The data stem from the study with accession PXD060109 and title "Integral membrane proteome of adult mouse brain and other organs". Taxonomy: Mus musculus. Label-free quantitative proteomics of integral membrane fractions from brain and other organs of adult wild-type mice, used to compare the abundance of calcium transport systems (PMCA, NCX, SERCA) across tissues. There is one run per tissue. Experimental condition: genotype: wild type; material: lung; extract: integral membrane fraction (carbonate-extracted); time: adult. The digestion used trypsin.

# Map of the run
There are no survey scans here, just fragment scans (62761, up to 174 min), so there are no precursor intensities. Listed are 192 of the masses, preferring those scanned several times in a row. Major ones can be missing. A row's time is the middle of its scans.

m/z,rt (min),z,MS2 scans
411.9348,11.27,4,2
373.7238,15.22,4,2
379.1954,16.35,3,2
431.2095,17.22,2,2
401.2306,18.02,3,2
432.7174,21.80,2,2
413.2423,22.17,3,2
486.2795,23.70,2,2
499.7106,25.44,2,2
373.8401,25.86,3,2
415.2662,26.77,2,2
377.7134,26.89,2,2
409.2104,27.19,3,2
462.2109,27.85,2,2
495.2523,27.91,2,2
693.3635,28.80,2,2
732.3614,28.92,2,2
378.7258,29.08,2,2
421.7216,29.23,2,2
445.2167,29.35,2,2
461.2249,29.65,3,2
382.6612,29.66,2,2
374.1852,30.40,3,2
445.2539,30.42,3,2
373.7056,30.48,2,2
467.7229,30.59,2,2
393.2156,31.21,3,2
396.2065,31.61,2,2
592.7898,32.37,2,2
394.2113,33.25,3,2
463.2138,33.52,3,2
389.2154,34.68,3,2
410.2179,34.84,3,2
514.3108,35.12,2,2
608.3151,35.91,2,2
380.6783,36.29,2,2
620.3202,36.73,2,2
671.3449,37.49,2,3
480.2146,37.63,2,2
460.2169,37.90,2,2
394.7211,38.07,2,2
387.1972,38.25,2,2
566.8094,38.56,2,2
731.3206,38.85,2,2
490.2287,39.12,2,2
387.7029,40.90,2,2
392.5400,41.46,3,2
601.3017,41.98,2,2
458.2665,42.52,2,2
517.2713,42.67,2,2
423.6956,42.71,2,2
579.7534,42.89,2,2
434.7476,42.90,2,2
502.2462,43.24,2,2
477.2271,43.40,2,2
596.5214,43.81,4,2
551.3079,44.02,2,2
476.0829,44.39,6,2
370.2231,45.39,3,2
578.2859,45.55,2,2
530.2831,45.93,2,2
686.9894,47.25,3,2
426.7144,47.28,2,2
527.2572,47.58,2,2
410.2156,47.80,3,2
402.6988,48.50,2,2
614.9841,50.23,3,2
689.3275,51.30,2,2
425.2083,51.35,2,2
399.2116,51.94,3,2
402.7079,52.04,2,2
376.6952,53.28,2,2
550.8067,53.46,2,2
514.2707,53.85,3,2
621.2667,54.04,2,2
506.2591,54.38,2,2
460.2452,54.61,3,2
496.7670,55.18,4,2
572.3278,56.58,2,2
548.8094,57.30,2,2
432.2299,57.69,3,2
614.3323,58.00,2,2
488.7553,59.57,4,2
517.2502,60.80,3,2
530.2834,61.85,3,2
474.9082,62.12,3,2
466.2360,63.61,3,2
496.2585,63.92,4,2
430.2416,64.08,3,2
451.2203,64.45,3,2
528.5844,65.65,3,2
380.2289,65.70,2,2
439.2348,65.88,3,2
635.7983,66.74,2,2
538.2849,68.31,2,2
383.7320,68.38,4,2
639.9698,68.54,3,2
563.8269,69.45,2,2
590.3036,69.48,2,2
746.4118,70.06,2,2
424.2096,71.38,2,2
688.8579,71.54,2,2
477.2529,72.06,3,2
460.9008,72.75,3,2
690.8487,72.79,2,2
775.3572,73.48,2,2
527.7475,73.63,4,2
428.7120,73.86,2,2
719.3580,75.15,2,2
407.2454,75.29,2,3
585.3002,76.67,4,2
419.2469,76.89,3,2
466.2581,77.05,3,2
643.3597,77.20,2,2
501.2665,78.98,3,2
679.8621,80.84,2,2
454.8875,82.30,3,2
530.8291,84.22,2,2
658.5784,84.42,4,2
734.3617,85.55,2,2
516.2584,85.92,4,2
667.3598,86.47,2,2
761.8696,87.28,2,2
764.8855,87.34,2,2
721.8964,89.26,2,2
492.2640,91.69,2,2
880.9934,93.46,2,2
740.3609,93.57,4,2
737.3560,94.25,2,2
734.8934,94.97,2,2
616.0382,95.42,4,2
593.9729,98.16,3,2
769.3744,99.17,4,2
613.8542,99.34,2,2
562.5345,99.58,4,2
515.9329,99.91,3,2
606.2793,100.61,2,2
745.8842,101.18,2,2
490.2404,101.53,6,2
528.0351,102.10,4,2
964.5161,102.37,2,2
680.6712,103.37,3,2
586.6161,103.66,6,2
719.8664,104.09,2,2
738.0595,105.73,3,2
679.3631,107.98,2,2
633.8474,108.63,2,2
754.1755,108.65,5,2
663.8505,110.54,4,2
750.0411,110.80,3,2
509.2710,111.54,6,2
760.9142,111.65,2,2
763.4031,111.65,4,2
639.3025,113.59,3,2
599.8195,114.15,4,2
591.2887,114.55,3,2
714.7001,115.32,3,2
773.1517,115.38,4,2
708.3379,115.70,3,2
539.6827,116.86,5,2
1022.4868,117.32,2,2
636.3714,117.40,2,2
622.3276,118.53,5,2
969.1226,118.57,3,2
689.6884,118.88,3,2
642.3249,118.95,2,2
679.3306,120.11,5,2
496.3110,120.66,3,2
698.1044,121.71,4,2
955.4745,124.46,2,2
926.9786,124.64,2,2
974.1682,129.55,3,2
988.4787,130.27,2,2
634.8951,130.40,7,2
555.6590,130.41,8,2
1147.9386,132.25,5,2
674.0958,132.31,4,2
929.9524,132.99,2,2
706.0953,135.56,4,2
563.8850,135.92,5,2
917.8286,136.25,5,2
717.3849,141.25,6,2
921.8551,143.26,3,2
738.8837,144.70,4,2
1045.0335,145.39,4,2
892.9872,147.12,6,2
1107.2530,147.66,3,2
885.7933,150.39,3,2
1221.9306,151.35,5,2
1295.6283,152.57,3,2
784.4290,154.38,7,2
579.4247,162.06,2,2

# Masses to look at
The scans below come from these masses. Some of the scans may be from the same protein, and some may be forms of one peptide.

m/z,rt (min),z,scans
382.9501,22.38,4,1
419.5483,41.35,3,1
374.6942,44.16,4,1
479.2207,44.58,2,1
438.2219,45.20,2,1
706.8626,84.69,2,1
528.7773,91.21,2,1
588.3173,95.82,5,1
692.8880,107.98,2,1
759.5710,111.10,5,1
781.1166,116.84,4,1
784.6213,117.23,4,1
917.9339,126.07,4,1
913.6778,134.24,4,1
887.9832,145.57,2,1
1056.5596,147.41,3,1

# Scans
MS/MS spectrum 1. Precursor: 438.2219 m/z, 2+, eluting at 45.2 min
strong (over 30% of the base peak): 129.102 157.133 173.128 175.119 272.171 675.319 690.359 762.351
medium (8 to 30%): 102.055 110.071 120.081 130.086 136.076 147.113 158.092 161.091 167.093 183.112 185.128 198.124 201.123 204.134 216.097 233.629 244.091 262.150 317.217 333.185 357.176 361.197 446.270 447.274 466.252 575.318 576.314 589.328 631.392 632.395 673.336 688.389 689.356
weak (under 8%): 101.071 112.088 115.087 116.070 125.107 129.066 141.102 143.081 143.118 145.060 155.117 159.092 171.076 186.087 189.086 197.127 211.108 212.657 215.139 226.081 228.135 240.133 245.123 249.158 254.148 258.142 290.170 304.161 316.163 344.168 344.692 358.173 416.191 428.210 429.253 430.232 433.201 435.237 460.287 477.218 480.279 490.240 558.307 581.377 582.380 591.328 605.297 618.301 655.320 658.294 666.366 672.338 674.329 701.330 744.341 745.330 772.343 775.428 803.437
Peak assignments: {"101.071": "imm Q", "102.055": "imm E", "112.088": "imm R-NH3", "158.092": "y1-NH3", "159.092": "imm W", "173.128": "a2", "175.119": "y1", "183.112": "b2-H2O", "201.123": "b2", "240.133": "b3-H2O", "258.142": "b3", "344.168": "y2-NH3", "361.197": "y2", "490.240": "y3", "618.301": "y4", "658.294": "y5-NH3", "675.319": "y5", "701.330": "b6", "744.341": "y6-H2O", "745.330": "y6-NH3", "762.351": "y6"}
Assignment: LSGQEWR
How sure: secure
Protein: Toll-like receptor 3 (Tlr3, Q99MB1)

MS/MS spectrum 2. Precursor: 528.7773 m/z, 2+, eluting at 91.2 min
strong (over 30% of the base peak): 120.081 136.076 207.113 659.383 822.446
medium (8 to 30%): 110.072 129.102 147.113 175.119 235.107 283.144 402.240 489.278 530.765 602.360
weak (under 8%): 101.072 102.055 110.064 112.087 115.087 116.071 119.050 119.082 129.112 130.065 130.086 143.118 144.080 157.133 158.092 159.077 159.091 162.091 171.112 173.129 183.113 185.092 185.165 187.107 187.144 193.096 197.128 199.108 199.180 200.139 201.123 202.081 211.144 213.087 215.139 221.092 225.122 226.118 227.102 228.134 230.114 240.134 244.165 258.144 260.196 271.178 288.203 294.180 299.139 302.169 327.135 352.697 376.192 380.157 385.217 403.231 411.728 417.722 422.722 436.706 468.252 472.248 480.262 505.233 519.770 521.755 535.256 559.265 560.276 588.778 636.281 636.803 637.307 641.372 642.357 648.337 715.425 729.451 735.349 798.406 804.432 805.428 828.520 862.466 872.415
Peak assignments: {"112.087": "imm R-NH3", "120.081": "imm F", "129.112": "imm R", "136.076": "imm Y", "143.118": "internal GL-CO", "158.092": "y1-NH3", "171.112": "internal GL", "173.129": "internal LS-CO", "175.119": "y1", "183.113": "internal LS-H2O", "193.096": "internal YG-CO", "200.139": "internal NL-CO", "201.123": "internal LS", "202.081": "internal SN", "207.113": "a2", "221.092": "internal YG", "228.134": "internal NL", "235.107": "b2", "240.134": "internal GLS-H2O", "258.144": "internal GLS", "271.178": "y2-NH3", "288.203": "y2", "380.157": "b3-H2O", "385.217": "y3-NH3", "411.728": "y7(2+)", "472.248": "y4-NH3", "489.278": "y4", "519.770": "prec-H2O(2+)", "602.360": "y5", "641.372": "y6-H2O", "642.357": "y6-NH3", "659.383": "y6", "804.432": "y7-H2O", "822.446": "y7"}
Assignment: SFYGLSNLR
How sure: secure
Protein: Toll-like receptor 3 (Tlr3, Q99MB1)

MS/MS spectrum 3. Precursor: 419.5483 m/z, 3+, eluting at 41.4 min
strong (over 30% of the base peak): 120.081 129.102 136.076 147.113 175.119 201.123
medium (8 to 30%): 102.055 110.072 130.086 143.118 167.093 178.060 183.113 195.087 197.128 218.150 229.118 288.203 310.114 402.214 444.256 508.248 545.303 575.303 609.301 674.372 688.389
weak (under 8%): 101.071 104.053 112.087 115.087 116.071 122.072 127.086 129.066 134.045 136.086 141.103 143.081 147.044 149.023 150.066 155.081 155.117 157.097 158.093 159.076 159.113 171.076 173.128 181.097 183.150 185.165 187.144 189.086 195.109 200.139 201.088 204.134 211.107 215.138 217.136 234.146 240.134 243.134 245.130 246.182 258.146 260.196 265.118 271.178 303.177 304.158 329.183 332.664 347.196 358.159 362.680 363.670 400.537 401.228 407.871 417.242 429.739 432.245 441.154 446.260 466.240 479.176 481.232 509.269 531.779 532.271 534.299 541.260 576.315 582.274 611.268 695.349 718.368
Peak assignments: {"102.055": "imm E", "104.053": "imm M", "110.072": "imm H", "129.102": "y1-H2O", "130.086": "y1-NH3", "147.113": "y1", "167.093": "a2", "195.087": "b2", "200.139": "y2-H2O", "201.123": "y2-NH3", "218.150": "y2", "310.114": "b3", "329.183": "y3-H2O", "332.664": "b6-H2O(2+)", "347.196": "y3", "358.159": "internal EVE", "441.154": "b4", "446.260": "y4", "531.779": "y9(2+)", "575.303": "y5", "688.389": "y6"}
Assignment: GHDMKIEVEAK
How sure: secure
Protein: Pregnancy zone protein (Pzp, Q61838)

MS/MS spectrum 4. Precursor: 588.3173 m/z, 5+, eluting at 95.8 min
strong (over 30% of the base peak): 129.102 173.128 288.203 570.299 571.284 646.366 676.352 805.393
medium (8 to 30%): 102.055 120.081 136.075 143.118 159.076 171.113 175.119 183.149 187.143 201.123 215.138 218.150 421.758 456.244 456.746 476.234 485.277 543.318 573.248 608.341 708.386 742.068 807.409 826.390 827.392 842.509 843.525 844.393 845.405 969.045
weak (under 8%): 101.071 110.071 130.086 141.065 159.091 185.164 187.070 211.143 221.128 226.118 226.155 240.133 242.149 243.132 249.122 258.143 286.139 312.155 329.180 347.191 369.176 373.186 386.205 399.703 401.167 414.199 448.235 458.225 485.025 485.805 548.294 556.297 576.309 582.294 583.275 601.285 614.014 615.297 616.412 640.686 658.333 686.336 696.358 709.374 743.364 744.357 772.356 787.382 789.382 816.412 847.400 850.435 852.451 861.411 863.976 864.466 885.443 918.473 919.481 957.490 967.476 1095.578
Peak assignments: {"101.071": "imm Q", "102.055": "imm E", "173.128": "a2", "175.119": "y1", "201.123": "b2", "240.133": "b3-H2O", "258.143": "b3", "286.139": "internal GID", "401.167": "internal GIDD", "421.758": "y7(2+)", "456.244": "internal KPET", "485.805": "y8(2+)", "543.318": "y9(2+)", "548.294": "y24(5+)", "583.275": "b6-H2O", "601.285": "b6", "614.014": "y15(3+)", "616.412": "y5", "646.366": "y16(3+)", "696.358": "b7-H2O", "708.386": "y18(3+)", "742.068": "y19(3+)", "842.509": "y7", "863.976": "y14(2+)", "969.045": "y16(2+)"}
Assignment: TVGIDDLTGEPLIQREDDKPETVIKR
How sure: secure
Protein: GTP:AMP phosphotransferase AK3, mitochondrial (Ak3, Q9WTP7)
Probable second peptide in the scan: KVDDDLGTIESLEEAK, charge 3, m/z 587.96; its peaks: y2 218.150, y3 347.191, b4 458.225, y4 476.234, b5 573.248, y6 676.352, b6 686.336, y7 805.393, y8 918.473, b9 957.490

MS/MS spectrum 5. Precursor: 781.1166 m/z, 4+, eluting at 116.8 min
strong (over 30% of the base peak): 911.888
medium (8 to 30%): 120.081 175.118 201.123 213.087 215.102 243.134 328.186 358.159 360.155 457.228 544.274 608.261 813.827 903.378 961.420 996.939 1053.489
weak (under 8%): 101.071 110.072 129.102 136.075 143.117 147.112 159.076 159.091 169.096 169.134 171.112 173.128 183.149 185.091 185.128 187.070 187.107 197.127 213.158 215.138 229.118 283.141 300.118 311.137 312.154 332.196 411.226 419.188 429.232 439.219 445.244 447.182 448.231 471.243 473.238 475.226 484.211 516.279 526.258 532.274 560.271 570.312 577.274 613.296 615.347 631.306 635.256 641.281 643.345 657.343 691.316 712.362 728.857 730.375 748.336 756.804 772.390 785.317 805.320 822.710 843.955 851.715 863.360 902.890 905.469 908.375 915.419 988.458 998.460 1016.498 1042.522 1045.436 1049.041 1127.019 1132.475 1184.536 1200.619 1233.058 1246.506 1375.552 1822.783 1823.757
Peak assignments: {"110.072": "imm H", "120.081": "imm F", "143.117": "internal AV-CO", "169.134": "internal VP-CO", "171.112": "internal AV", "173.128": "internal IS-CO", "175.118": "y1", "185.091": "internal SP", "185.128": "internal LA", "187.107": "a2", "197.127": "internal VP", "201.123": "internal IS", "213.087": "internal PD", "215.102": "b2", "215.138": "internal LE-CO", "229.118": "internal DL", "243.134": "internal LE", "300.118": "internal SPD", "328.186": "b3", "332.196": "internal FLA", "358.159": "internal DLE", "360.155": "internal PDF", "429.232": "a4", "439.219": "b4-H2O", "448.231": "internal PVGGH", "457.228": "b4", "471.243": "internal DLEI", "473.238": "internal PDFL", "475.226": "y4", "544.274": "internal PDFLA", "570.312": "b5", "577.274": "internal PVGGHE", "608.261": "y16(3+)", "635.256": "y5", "641.281": "y17(3+)", "643.345": "internal PDFLAV", "657.343": "b6", "748.336": "y6", "756.804": "y12(2+)", "785.317": "y13(2+)", "805.320": "y14-NH3(2+)", "813.827": "y14(2+)", "863.360": "y15(2+)", "902.890": "y16-H2O(2+)", "903.378": "y16-NH3(2+)", "908.375": "y7", "911.888": "y16(2+)", "961.420": "y17(2+)", "996.939": "y18(2+)", "1016.498": "b9", "1045.436": "y8", "1053.489": "y19(2+)", "1127.019": "y20(2+)", "1132.475": "y9", "1184.536": "y21(2+)", "1200.619": "b11", "1233.058": "y22(2+)", "1246.506": "y10", "1375.552": "y11", "1822.783": "y16"}
Assignment: VDLEISPDFLAVPVGGHENSHC(cam)IC(cam)GNER
How sure: secure
Protein: Pregnancy zone protein (Pzp, Q61838)

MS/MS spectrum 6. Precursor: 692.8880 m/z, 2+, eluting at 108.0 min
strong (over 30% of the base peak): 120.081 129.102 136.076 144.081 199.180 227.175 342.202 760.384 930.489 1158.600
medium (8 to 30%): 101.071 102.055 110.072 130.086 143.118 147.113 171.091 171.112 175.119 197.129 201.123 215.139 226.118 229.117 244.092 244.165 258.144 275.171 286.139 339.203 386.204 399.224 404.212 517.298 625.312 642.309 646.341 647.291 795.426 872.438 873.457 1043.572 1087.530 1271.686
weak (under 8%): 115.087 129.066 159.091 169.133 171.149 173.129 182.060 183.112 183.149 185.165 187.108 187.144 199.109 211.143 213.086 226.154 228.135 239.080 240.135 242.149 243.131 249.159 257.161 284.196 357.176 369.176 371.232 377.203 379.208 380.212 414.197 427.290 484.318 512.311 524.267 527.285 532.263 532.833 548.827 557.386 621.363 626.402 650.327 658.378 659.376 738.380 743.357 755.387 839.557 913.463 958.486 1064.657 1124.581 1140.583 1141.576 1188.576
Peak assignments: {"101.071": "imm Q", "102.055": "imm E", "129.102": "y1-H2O", "130.086": "y1-NH3", "143.118": "internal LG-CO", "147.113": "y1", "171.112": "internal LG", "199.180": "a2", "201.123": "internal LD-CO", "227.175": "b2", "228.135": "internal LN", "229.117": "internal LD", "244.092": "internal NE", "257.161": "y2-H2O", "258.144": "y2-NH3", "275.171": "y2", "284.196": "internal LGL", "286.139": "internal DLG", "342.202": "b3", "357.176": "internal LNE", "386.204": "y3-H2O", "399.224": "internal LDLG", "404.212": "y3", "414.197": "internal GLNE", "512.311": "b5", "517.298": "y4", "646.341": "y5", "743.357": "y6-NH3", "760.384": "y6", "913.463": "y8-NH3", "930.489": "y8", "1043.572": "y9", "1140.583": "y10-H2O", "1141.576": "y10-NH3", "1158.600": "y10", "1271.686": "y11"}
Assignment: ILDLGLNEIEQK
How sure: secure
Protein: Toll-like receptor 3 (Tlr3, Q99MB1)

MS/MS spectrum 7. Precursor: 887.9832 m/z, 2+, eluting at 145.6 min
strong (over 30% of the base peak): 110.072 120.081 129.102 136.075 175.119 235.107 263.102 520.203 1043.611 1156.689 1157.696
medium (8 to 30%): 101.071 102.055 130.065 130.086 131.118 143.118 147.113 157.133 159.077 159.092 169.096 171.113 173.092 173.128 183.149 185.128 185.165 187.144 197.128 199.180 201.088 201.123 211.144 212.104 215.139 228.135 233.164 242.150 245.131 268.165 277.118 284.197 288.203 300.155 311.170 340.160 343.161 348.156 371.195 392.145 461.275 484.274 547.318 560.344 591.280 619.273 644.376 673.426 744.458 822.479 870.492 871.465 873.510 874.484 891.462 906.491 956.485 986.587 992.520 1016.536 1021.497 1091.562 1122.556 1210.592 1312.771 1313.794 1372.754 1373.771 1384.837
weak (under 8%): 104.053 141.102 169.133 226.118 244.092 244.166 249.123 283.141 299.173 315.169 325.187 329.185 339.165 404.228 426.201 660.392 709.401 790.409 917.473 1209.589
Peak assignments: {"102.055": "imm E", "120.081": "imm F", "129.102": "y1-H2O", "130.086": "y1-NH3", "147.113": "y1", "228.135": "internal AGV", "235.107": "a2", "263.102": "b2", "284.197": "internal LGL", "300.155": "internal GLE", "315.169": "internal NSI", "348.156": "internal FEA", "371.195": "internal GLEA", "392.145": "b3", "461.275": "y4", "520.203": "b5", "560.344": "y5", "591.280": "a6", "619.273": "b6", "673.426": "y6", "744.458": "y7", "873.510": "y8", "986.587": "y9", "1043.611": "y10", "1156.689": "y11", "1157.696": "y11+i", "1312.771": "y13"}
Assignment: DFEAGVLGLEAIVNSIK
How sure: secure
Protein: Toll-like receptor 3 (Tlr3, Q99MB1)

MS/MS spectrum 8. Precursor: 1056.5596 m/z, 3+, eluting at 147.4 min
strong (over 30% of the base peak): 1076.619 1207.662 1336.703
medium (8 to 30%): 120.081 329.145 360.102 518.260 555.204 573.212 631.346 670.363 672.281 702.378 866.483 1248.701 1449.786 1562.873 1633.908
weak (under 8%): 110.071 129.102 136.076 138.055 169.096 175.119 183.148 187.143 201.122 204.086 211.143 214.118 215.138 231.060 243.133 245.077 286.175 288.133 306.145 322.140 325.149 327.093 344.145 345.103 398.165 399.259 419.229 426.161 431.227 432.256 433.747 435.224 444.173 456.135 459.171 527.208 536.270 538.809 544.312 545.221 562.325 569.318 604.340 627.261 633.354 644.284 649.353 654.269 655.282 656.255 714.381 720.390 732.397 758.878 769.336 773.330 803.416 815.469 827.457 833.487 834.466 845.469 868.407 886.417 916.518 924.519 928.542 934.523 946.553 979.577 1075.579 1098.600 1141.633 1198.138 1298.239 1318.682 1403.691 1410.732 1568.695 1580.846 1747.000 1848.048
Peak assignments: {"110.071": "imm H", "136.076": "imm Y", "175.119": "y1", "183.148": "internal PL-CO", "187.143": "internal TL-CO", "201.122": "internal VT", "211.143": "internal PL", "214.118": "b3", "215.138": "internal TL", "231.060": "internal DD", "243.133": "internal LE", "245.077": "internal DE", "286.175": "internal TIA", "322.140": "internal SAY", "329.145": "b4", "344.145": "internal DEV", "360.102": "internal DDE", "399.259": "internal ITIA", "426.161": "b5-H2O", "432.256": "y4", "433.747": "y8(2+)", "435.224": "internal LSAY", "444.173": "b5", "459.171": "internal VDDE", "538.809": "y10(2+)", "545.221": "a6", "555.204": "b6-H2O", "569.318": "y5", "573.212": "b6", "604.340": "y11(2+)", "644.284": "a7", "654.269": "b7-H2O", "670.363": "y6", "672.281": "b7", "773.330": "b8", "866.483": "y8", "868.407": "b9-H2O", "886.417": "b9", "924.519": "y17(2+)", "979.577": "y9", "1076.619": "y10", "1141.633": "y21(2+)", "1207.662": "y11", "1248.701": "y23(2+)", "1298.239": "y24(2+)", "1318.682": "y12-H2O", "1336.703": "y12", "1449.786": "y13", "1562.873": "y14", "1633.908": "y15", "1747.000": "y16", "1848.048": "y17"}
Assignment: GGVDDEVTLSAYITIALLEMPLPVTHSAVR
How sure: secure
Protein: Pregnancy zone protein (Pzp, Q61838)

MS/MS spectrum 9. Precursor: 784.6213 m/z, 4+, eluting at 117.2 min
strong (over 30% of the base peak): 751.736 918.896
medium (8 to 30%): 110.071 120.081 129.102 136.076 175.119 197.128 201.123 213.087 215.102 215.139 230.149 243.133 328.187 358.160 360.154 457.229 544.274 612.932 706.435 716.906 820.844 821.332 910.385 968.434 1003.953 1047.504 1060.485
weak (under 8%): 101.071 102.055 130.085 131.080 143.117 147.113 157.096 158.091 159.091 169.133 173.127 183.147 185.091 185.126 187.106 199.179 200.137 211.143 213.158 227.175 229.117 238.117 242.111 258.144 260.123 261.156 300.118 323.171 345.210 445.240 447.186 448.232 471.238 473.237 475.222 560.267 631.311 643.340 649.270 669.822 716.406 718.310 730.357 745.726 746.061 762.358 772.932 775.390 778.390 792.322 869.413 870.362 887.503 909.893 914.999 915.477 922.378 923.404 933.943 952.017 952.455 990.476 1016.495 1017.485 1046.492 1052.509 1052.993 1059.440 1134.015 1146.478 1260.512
Compared with scan 5, the neutral mass is about 14.02 Da heavier. The peaks in common include that scan's b2, b3, b4, b9, y1 and y4. Moved by the same mass: scan 5's y5 to 649.270, y6 to 762.358, y7 to 922.378, y8 to 1059.440, y9 to 1146.478.
Peak assignments: {"102.055": "imm E", "110.071": "imm H", "120.081": "imm F", "129.102": "internal VG-CO", "157.096": "internal VG", "158.091": "y1-NH3", "169.133": "internal VP-CO", "173.127": "internal IS-CO", "175.119": "y1", "185.091": "internal SP", "185.126": "internal LA", "187.106": "a2", "197.128": "internal VP", "201.123": "internal IS", "213.087": "internal PD", "215.102": "b2", "215.139": "internal LE-CO", "229.117": "internal DL", "238.117": "y4(2+)", "243.133": "internal LE", "300.118": "internal SPD", "328.187": "b3", "358.160": "internal DLE", "360.154": "internal PDF", "447.186": "internal SPDF", "448.232": "internal PVGGH", "457.229": "b4", "473.237": "internal PDFL", "475.222": "y4", "544.274": "internal PDFLA", "612.932": "y16(3+)", "643.340": "internal PDFLAV", "649.270": "y5", "762.358": "y6", "792.322": "y13(2+)", "820.844": "y14(2+)", "869.413": "b8", "870.362": "y15(2+)", "909.893": "y16-H2O(2+)", "910.385": "y16-NH3(2+)", "918.896": "y16(2+)", "922.378": "y7", "968.434": "y17(2+)", "1003.953": "y18(2+)", "1016.495": "b9", "1059.440": "y8", "1060.485": "y19(2+)", "1134.015": "y20(2+)", "1146.478": "y9", "1260.512": "y10"}
Assignment: VDLEISPDFLAVPVGGHENSHC(cam)IC(pam)GNER
How sure: probable
Protein: Pregnancy zone protein (Pzp, Q61838)

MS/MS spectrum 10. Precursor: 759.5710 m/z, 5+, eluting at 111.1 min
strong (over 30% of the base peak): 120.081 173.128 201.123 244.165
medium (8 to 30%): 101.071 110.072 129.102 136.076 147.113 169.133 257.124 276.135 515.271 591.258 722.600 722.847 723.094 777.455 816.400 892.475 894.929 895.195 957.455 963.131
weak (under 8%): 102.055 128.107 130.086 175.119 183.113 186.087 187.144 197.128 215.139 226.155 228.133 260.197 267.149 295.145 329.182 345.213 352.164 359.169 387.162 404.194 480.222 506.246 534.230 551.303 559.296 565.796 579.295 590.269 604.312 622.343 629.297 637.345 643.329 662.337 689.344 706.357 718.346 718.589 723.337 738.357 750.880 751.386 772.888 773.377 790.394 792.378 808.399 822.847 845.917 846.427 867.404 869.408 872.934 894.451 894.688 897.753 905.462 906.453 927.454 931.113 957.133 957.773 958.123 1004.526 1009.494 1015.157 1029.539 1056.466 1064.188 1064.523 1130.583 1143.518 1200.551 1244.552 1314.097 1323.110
Peak assignments: {"101.071": "imm Q", "102.055": "imm E", "110.072": "imm H", "120.081": "imm F", "129.102": "y1-H2O", "130.086": "y1-NH3", "136.076": "imm Y", "147.113": "y1", "169.133": "internal VP-CO", "173.128": "a2", "183.113": "b2-H2O", "186.087": "internal QG", "187.144": "internal IT-CO", "197.128": "internal VP", "201.123": "b2", "215.139": "internal IT", "226.155": "y2-H2O", "228.133": "internal VQ", "244.165": "y2", "257.124": "internal QGA", "267.149": "internal FF-CO", "276.135": "internal GAF", "295.145": "internal FF", "329.182": "b3", "345.213": "y3", "352.164": "internal FFG", "404.194": "internal QGAF", "515.271": "y9(2+)", "565.796": "y10(2+)", "604.312": "b6", "622.343": "y11(2+)", "751.386": "b7", "772.888": "y14(2+)", "777.455": "y7", "790.394": "b8-H2O", "808.399": "b8", "816.400": "y15(2+)", "872.934": "y16(2+)", "892.475": "y8", "897.753": "y23(3+)", "963.131": "y25(3+)", "1004.526": "b10", "1015.157": "y27(3+)", "1029.539": "y9", "1064.188": "y28(3+)", "1064.523": "y28(3+)+i", "1130.583": "y10", "1200.551": "y21(2+)"}
Assignment: TVQGAFFGVPVYKDHENC(cam)ISGEDITHN(deam)GIVYTPK
How sure: secure
Protein: Pregnancy zone protein (Pzp, Q61838)

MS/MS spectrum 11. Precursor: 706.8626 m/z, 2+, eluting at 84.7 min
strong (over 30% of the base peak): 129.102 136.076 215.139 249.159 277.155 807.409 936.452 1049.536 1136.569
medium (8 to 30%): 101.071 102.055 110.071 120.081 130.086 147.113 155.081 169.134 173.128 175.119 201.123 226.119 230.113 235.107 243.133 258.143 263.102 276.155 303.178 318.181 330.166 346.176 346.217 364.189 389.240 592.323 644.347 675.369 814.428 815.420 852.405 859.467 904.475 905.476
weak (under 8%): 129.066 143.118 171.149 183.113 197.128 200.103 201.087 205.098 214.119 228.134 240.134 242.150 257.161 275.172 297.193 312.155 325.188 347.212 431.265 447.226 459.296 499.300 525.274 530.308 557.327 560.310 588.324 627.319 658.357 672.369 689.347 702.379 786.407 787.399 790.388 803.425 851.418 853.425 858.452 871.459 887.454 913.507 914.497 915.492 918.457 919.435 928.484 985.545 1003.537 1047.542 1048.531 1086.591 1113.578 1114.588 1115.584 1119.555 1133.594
Peak assignments: {"101.071": "imm Q", "102.055": "imm E", "136.076": "imm Y", "173.128": "internal LS-CO", "175.119": "y1", "183.113": "internal LS-H2O", "201.123": "internal LS", "228.134": "internal NI", "242.150": "internal IQ", "249.159": "a2", "277.155": "b2", "303.178": "y2", "346.176": "b3-H2O", "364.189": "b3", "525.274": "y8(2+)", "530.308": "y4", "627.319": "y5-NH3", "644.347": "y5", "790.388": "y6-NH3", "807.409": "y6", "919.435": "y7-NH3", "936.452": "y7", "1049.536": "y8", "1136.569": "y9"}
Assignment: YLSLEYNNIQR
How sure: secure
Protein: Toll-like receptor 3 (Tlr3, Q99MB1)
Probable second peptide in the scan: LESEKLNVAEVTQSEIAQK, charge 3, m/z 706.05; its peaks: y1 147.113, b2 243.133, y2 275.172, b3 330.166, y4 459.296, y6 675.369, y7 803.425, b7 814.428, y8 904.475, y9 1003.537, b10 1113.578

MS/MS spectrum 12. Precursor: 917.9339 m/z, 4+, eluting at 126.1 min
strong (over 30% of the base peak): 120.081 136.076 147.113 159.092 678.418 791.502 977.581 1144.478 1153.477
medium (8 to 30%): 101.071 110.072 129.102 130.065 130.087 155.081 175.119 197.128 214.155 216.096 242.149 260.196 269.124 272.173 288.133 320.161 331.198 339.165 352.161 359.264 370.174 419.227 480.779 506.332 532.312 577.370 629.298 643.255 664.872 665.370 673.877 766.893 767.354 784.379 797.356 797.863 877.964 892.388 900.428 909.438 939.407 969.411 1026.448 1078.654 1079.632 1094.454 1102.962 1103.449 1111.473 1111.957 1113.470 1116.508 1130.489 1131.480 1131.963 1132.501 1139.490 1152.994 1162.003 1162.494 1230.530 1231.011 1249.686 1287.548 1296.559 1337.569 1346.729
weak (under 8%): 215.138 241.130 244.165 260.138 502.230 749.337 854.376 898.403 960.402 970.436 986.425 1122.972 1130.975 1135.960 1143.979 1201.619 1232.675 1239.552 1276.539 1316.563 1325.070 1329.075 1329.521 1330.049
Peak assignments: {"101.071": "a1", "110.072": "imm H", "120.081": "imm F", "129.102": "y1-H2O", "130.087": "y1-NH3", "136.076": "imm Y", "147.113": "y1", "155.081": "internal PG", "159.092": "imm W", "197.128": "internal LT-H2O", "214.155": "a2", "215.138": "internal LT", "216.096": "internal NT", "242.149": "b2", "260.138": "internal TW-CO", "260.196": "y2", "269.124": "internal PGN", "288.133": "internal TW", "320.161": "internal TAF", "331.198": "y6-NH3(2+)", "339.165": "b3-NH3", "359.264": "y3", "370.174": "internal GNTP", "419.227": "internal TAFV", "480.779": "y8-NH3(2+)", "502.230": "b4-NH3", "506.332": "y4", "577.370": "y5", "629.298": "b5-H2O", "664.872": "y12-H2O(2+)", "665.370": "y12-H2O(2+)+i", "673.877": "y12(2+)", "678.418": "y6", "784.379": "b6", "791.502": "y7", "854.376": "b7-NH3", "960.402": "b17-NH3(2+)", "969.411": "b8-NH3", "977.581": "y8", "986.425": "b8", "1102.962": "b21-NH3(2+)", "1111.473": "b21(2+)", "1130.489": "b10", "1152.994": "b22-H2O(2+)", "1153.477": "b22-NH3(2+)", "1232.675": "y11-NH3", "1249.686": "y11", "1337.569": "b26-H2O(2+)"}
Assignment: QLNYQHSDGSYSTFGNHGGGNTPGNTWLTAFVLK
How sure: probable
Protein: Pregnancy zone protein (Pzp, Q61838)

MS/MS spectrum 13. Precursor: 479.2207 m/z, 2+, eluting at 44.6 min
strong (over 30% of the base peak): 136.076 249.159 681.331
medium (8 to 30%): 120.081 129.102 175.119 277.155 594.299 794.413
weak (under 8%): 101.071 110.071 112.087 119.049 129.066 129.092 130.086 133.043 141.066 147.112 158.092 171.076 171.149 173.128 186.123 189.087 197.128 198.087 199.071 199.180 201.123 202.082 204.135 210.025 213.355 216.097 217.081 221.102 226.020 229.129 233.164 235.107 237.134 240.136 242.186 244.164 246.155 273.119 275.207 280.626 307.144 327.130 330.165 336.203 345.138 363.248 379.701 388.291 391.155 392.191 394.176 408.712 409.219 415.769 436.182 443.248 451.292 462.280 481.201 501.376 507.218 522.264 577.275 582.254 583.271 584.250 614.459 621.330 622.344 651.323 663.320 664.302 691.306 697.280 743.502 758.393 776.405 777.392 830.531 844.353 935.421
Peak assignments: {"120.081": "imm F", "129.102": "y1-H2O", "130.086": "y1-NH3", "133.043": "imm C(cam)", "147.112": "y1", "233.164": "a2", "307.144": "y2", "394.176": "y3", "481.201": "y4", "582.254": "y5", "697.280": "y6", "844.353": "y7"}
Assignment: LFDTSSC(cam)K
How sure: probable
Protein: Toll-like receptor 3 (Tlr3, Q99MB1)
Probable second peptide in the scan: GASEIILKK, charge 2, m/z 479.80; its peaks: b2 129.066, b3 216.097, y2 275.207, b4 345.138, y3 388.291, y4 501.376, y5 614.459, y6 743.502, y7 830.531

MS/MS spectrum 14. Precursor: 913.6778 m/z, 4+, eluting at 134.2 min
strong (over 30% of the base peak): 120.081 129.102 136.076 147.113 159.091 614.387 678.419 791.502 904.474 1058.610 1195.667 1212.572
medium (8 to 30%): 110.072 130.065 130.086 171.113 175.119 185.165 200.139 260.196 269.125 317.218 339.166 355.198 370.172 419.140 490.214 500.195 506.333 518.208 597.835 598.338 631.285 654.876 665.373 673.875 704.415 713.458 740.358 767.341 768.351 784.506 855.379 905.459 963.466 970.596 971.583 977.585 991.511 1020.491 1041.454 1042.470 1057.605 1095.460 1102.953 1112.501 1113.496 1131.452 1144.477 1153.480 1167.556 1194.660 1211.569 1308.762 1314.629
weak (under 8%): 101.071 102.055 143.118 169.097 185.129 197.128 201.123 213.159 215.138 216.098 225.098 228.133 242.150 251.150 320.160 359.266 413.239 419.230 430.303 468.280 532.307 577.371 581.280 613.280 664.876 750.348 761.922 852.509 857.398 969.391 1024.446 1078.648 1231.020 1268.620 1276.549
Against scan 12, this peptide measures about 17.02 Da lighter. Recurring here: that scan's y2, y3, y4, y5, y6, y7, y8 and y12(2+). Moved by the same mass, divided by the ion's charge: that scan's b6 to 767.341, b21(2+) to 1102.953.
Peak assignments: {"101.071": "imm Q", "110.072": "imm H", "120.081": "imm F", "129.102": "y1-H2O", "130.086": "y1-NH3", "136.076": "imm Y", "147.113": "y1", "159.091": "imm W", "197.128": "a2", "260.196": "y2", "269.125": "internal PGN", "320.160": "internal TAF", "339.166": "b3", "359.266": "y3", "370.172": "internal GNTP", "419.230": "internal TAFV", "506.333": "y4", "577.371": "y5", "664.876": "y12-H2O(2+)", "665.373": "y12-H2O(2+)+i", "673.875": "y12(2+)", "678.419": "y6", "767.341": "b6", "791.502": "y7", "977.585": "y8", "1095.460": "b10-H2O", "1102.953": "b21(2+)", "1144.477": "b22-H2O(2+)", "1153.480": "b22(2+)"}
Assignment: (pyro)-QLNYQHSDGSYSTFGNHGGGNTPGNTWLTAFVLK
How sure: probable
Protein: Pregnancy zone protein (Pzp, Q61838)

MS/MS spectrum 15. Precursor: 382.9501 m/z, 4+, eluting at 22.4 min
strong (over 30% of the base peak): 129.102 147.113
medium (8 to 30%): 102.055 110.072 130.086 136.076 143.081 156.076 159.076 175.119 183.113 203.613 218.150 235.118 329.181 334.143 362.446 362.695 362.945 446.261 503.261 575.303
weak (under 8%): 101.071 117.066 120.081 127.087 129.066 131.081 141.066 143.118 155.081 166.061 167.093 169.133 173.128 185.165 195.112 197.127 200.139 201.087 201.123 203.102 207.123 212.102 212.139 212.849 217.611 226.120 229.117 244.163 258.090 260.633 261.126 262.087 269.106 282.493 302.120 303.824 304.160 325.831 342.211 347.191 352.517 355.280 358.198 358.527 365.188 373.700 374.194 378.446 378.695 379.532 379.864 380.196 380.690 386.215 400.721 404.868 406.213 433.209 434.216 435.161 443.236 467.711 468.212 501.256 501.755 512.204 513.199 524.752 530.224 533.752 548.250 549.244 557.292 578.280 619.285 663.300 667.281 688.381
Relative to scan 3, the neutral mass is about 272.15 Da heavier. Shared peaks include scan 3's y1, y2, y3, y4, y5 and y6.
Peak assignments: {"101.071": "a1", "102.055": "imm E", "110.072": "imm H", "120.081": "b2-H2O(2+)", "129.102": "y1-H2O", "130.086": "y1-NH3", "147.113": "y1", "200.139": "y2-H2O", "201.123": "y2-NH3", "217.611": "b4-NH3(2+)", "218.150": "y2", "329.181": "y3-H2O", "347.191": "y3", "378.446": "prec-H2O(4+)", "378.695": "prec-NH3(4+)", "434.216": "b4-NH3", "446.261": "y4", "533.752": "b9-NH3(2+)", "549.244": "b5-NH3", "557.292": "y5-H2O", "575.303": "y5", "688.381": "y6"}
Assignment: QKGHDM(ox)KIEVEAK
How sure: secure
Protein: Pregnancy zone protein (Pzp, Q61838)

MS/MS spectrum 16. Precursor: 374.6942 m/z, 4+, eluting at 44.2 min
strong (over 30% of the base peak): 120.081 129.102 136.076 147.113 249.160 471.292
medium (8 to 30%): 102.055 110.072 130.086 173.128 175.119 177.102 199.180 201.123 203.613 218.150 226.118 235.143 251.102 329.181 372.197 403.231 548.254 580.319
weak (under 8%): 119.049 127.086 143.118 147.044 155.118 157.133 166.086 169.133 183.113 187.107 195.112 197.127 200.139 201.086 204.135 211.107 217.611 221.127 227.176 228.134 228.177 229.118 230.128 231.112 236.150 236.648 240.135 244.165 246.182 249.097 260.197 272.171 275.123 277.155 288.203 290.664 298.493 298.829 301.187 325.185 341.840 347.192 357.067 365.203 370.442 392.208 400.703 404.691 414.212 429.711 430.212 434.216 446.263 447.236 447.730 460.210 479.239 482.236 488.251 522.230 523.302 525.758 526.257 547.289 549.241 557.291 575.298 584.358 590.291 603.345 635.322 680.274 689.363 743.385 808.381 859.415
Relative to scan 15, the neutral mass is about 33.02 Da lighter. The peaks in common include that scan's y1, y2, y3, y4 and y5.
Peak assignments: {"102.055": "imm E", "110.072": "imm H", "129.102": "y1-H2O", "130.086": "y1-NH3", "147.113": "y1", "200.139": "y2-H2O", "201.123": "y2-NH3", "217.611": "b4(2+)", "218.150": "y2", "240.135": "b2", "275.123": "b5(2+)", "329.181": "y3-H2O", "347.192": "y3", "370.442": "prec-NH3(4+)", "404.691": "b7(2+)", "434.216": "b4", "446.263": "y4", "525.758": "b9(2+)", "526.257": "b9(2+)+i", "549.241": "b5", "557.291": "y5-H2O", "575.298": "y5", "680.274": "b6", "808.381": "b7"}
Assignment: (pyro)-QKGHDMKIEVEAK
How sure: secure
Protein: Pregnancy zone protein (Pzp, Q61838)

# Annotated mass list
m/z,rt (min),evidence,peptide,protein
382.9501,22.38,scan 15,QKGHDM(ox)KIEVEAK,Pzp
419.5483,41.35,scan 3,GHDMKIEVEAK,Pzp
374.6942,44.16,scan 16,(pyro)-QKGHDMKIEVEAK,Pzp
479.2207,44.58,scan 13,LFDTSSC(cam)K,Tlr3
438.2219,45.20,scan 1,LSGQEWR,Tlr3
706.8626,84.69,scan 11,YLSLEYNNIQR,Tlr3
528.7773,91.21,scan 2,SFYGLSNLR,Tlr3
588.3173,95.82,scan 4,TVGIDDLTGEPLIQREDDKPETVIKR,Ak3
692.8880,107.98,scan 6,ILDLGLNEIEQK,Tlr3
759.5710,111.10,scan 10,TVQGAFFGVPVYKDHENC(cam)ISGEDITHN(deam)GIVYTPK,Pzp
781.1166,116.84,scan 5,VDLEISPDFLAVPVGGHENSHC(cam)IC(cam)GNER,Pzp
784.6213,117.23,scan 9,VDLEISPDFLAVPVGGHENSHC(cam)IC(pam)GNER,Pzp
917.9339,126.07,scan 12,QLNYQHSDGSYSTFGNHGGGNTPGNTWLTAFVLK,Pzp
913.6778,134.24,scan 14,(pyro)-QLNYQHSDGSYSTFGNHGGGNTPGNTWLTAFVLK,Pzp
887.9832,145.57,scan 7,DFEAGVLGLEAIVNSIK,Tlr3
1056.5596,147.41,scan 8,GGVDDEVTLSAYITIALLEMPLPVTHSAVR,Pzp

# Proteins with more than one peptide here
- Scans 1, 2, 6, 7, 11 and 13: 6 peptides of Toll-like receptor 3 (Tlr3, Q99MB1). These scans cover residues 303-313, 318-326, 436-454, 691-698 and 793-809 of its 905 residues.
- Scans 3, 5, 8, 9, 10, 12, 14, 15 and 16: 6 peptides of Pregnancy zone protein (Pzp, Q61838). These scans cover residues 312-324, 625-658, 838-865, 1027-1060 and 1106-1135 of its 1495 residues.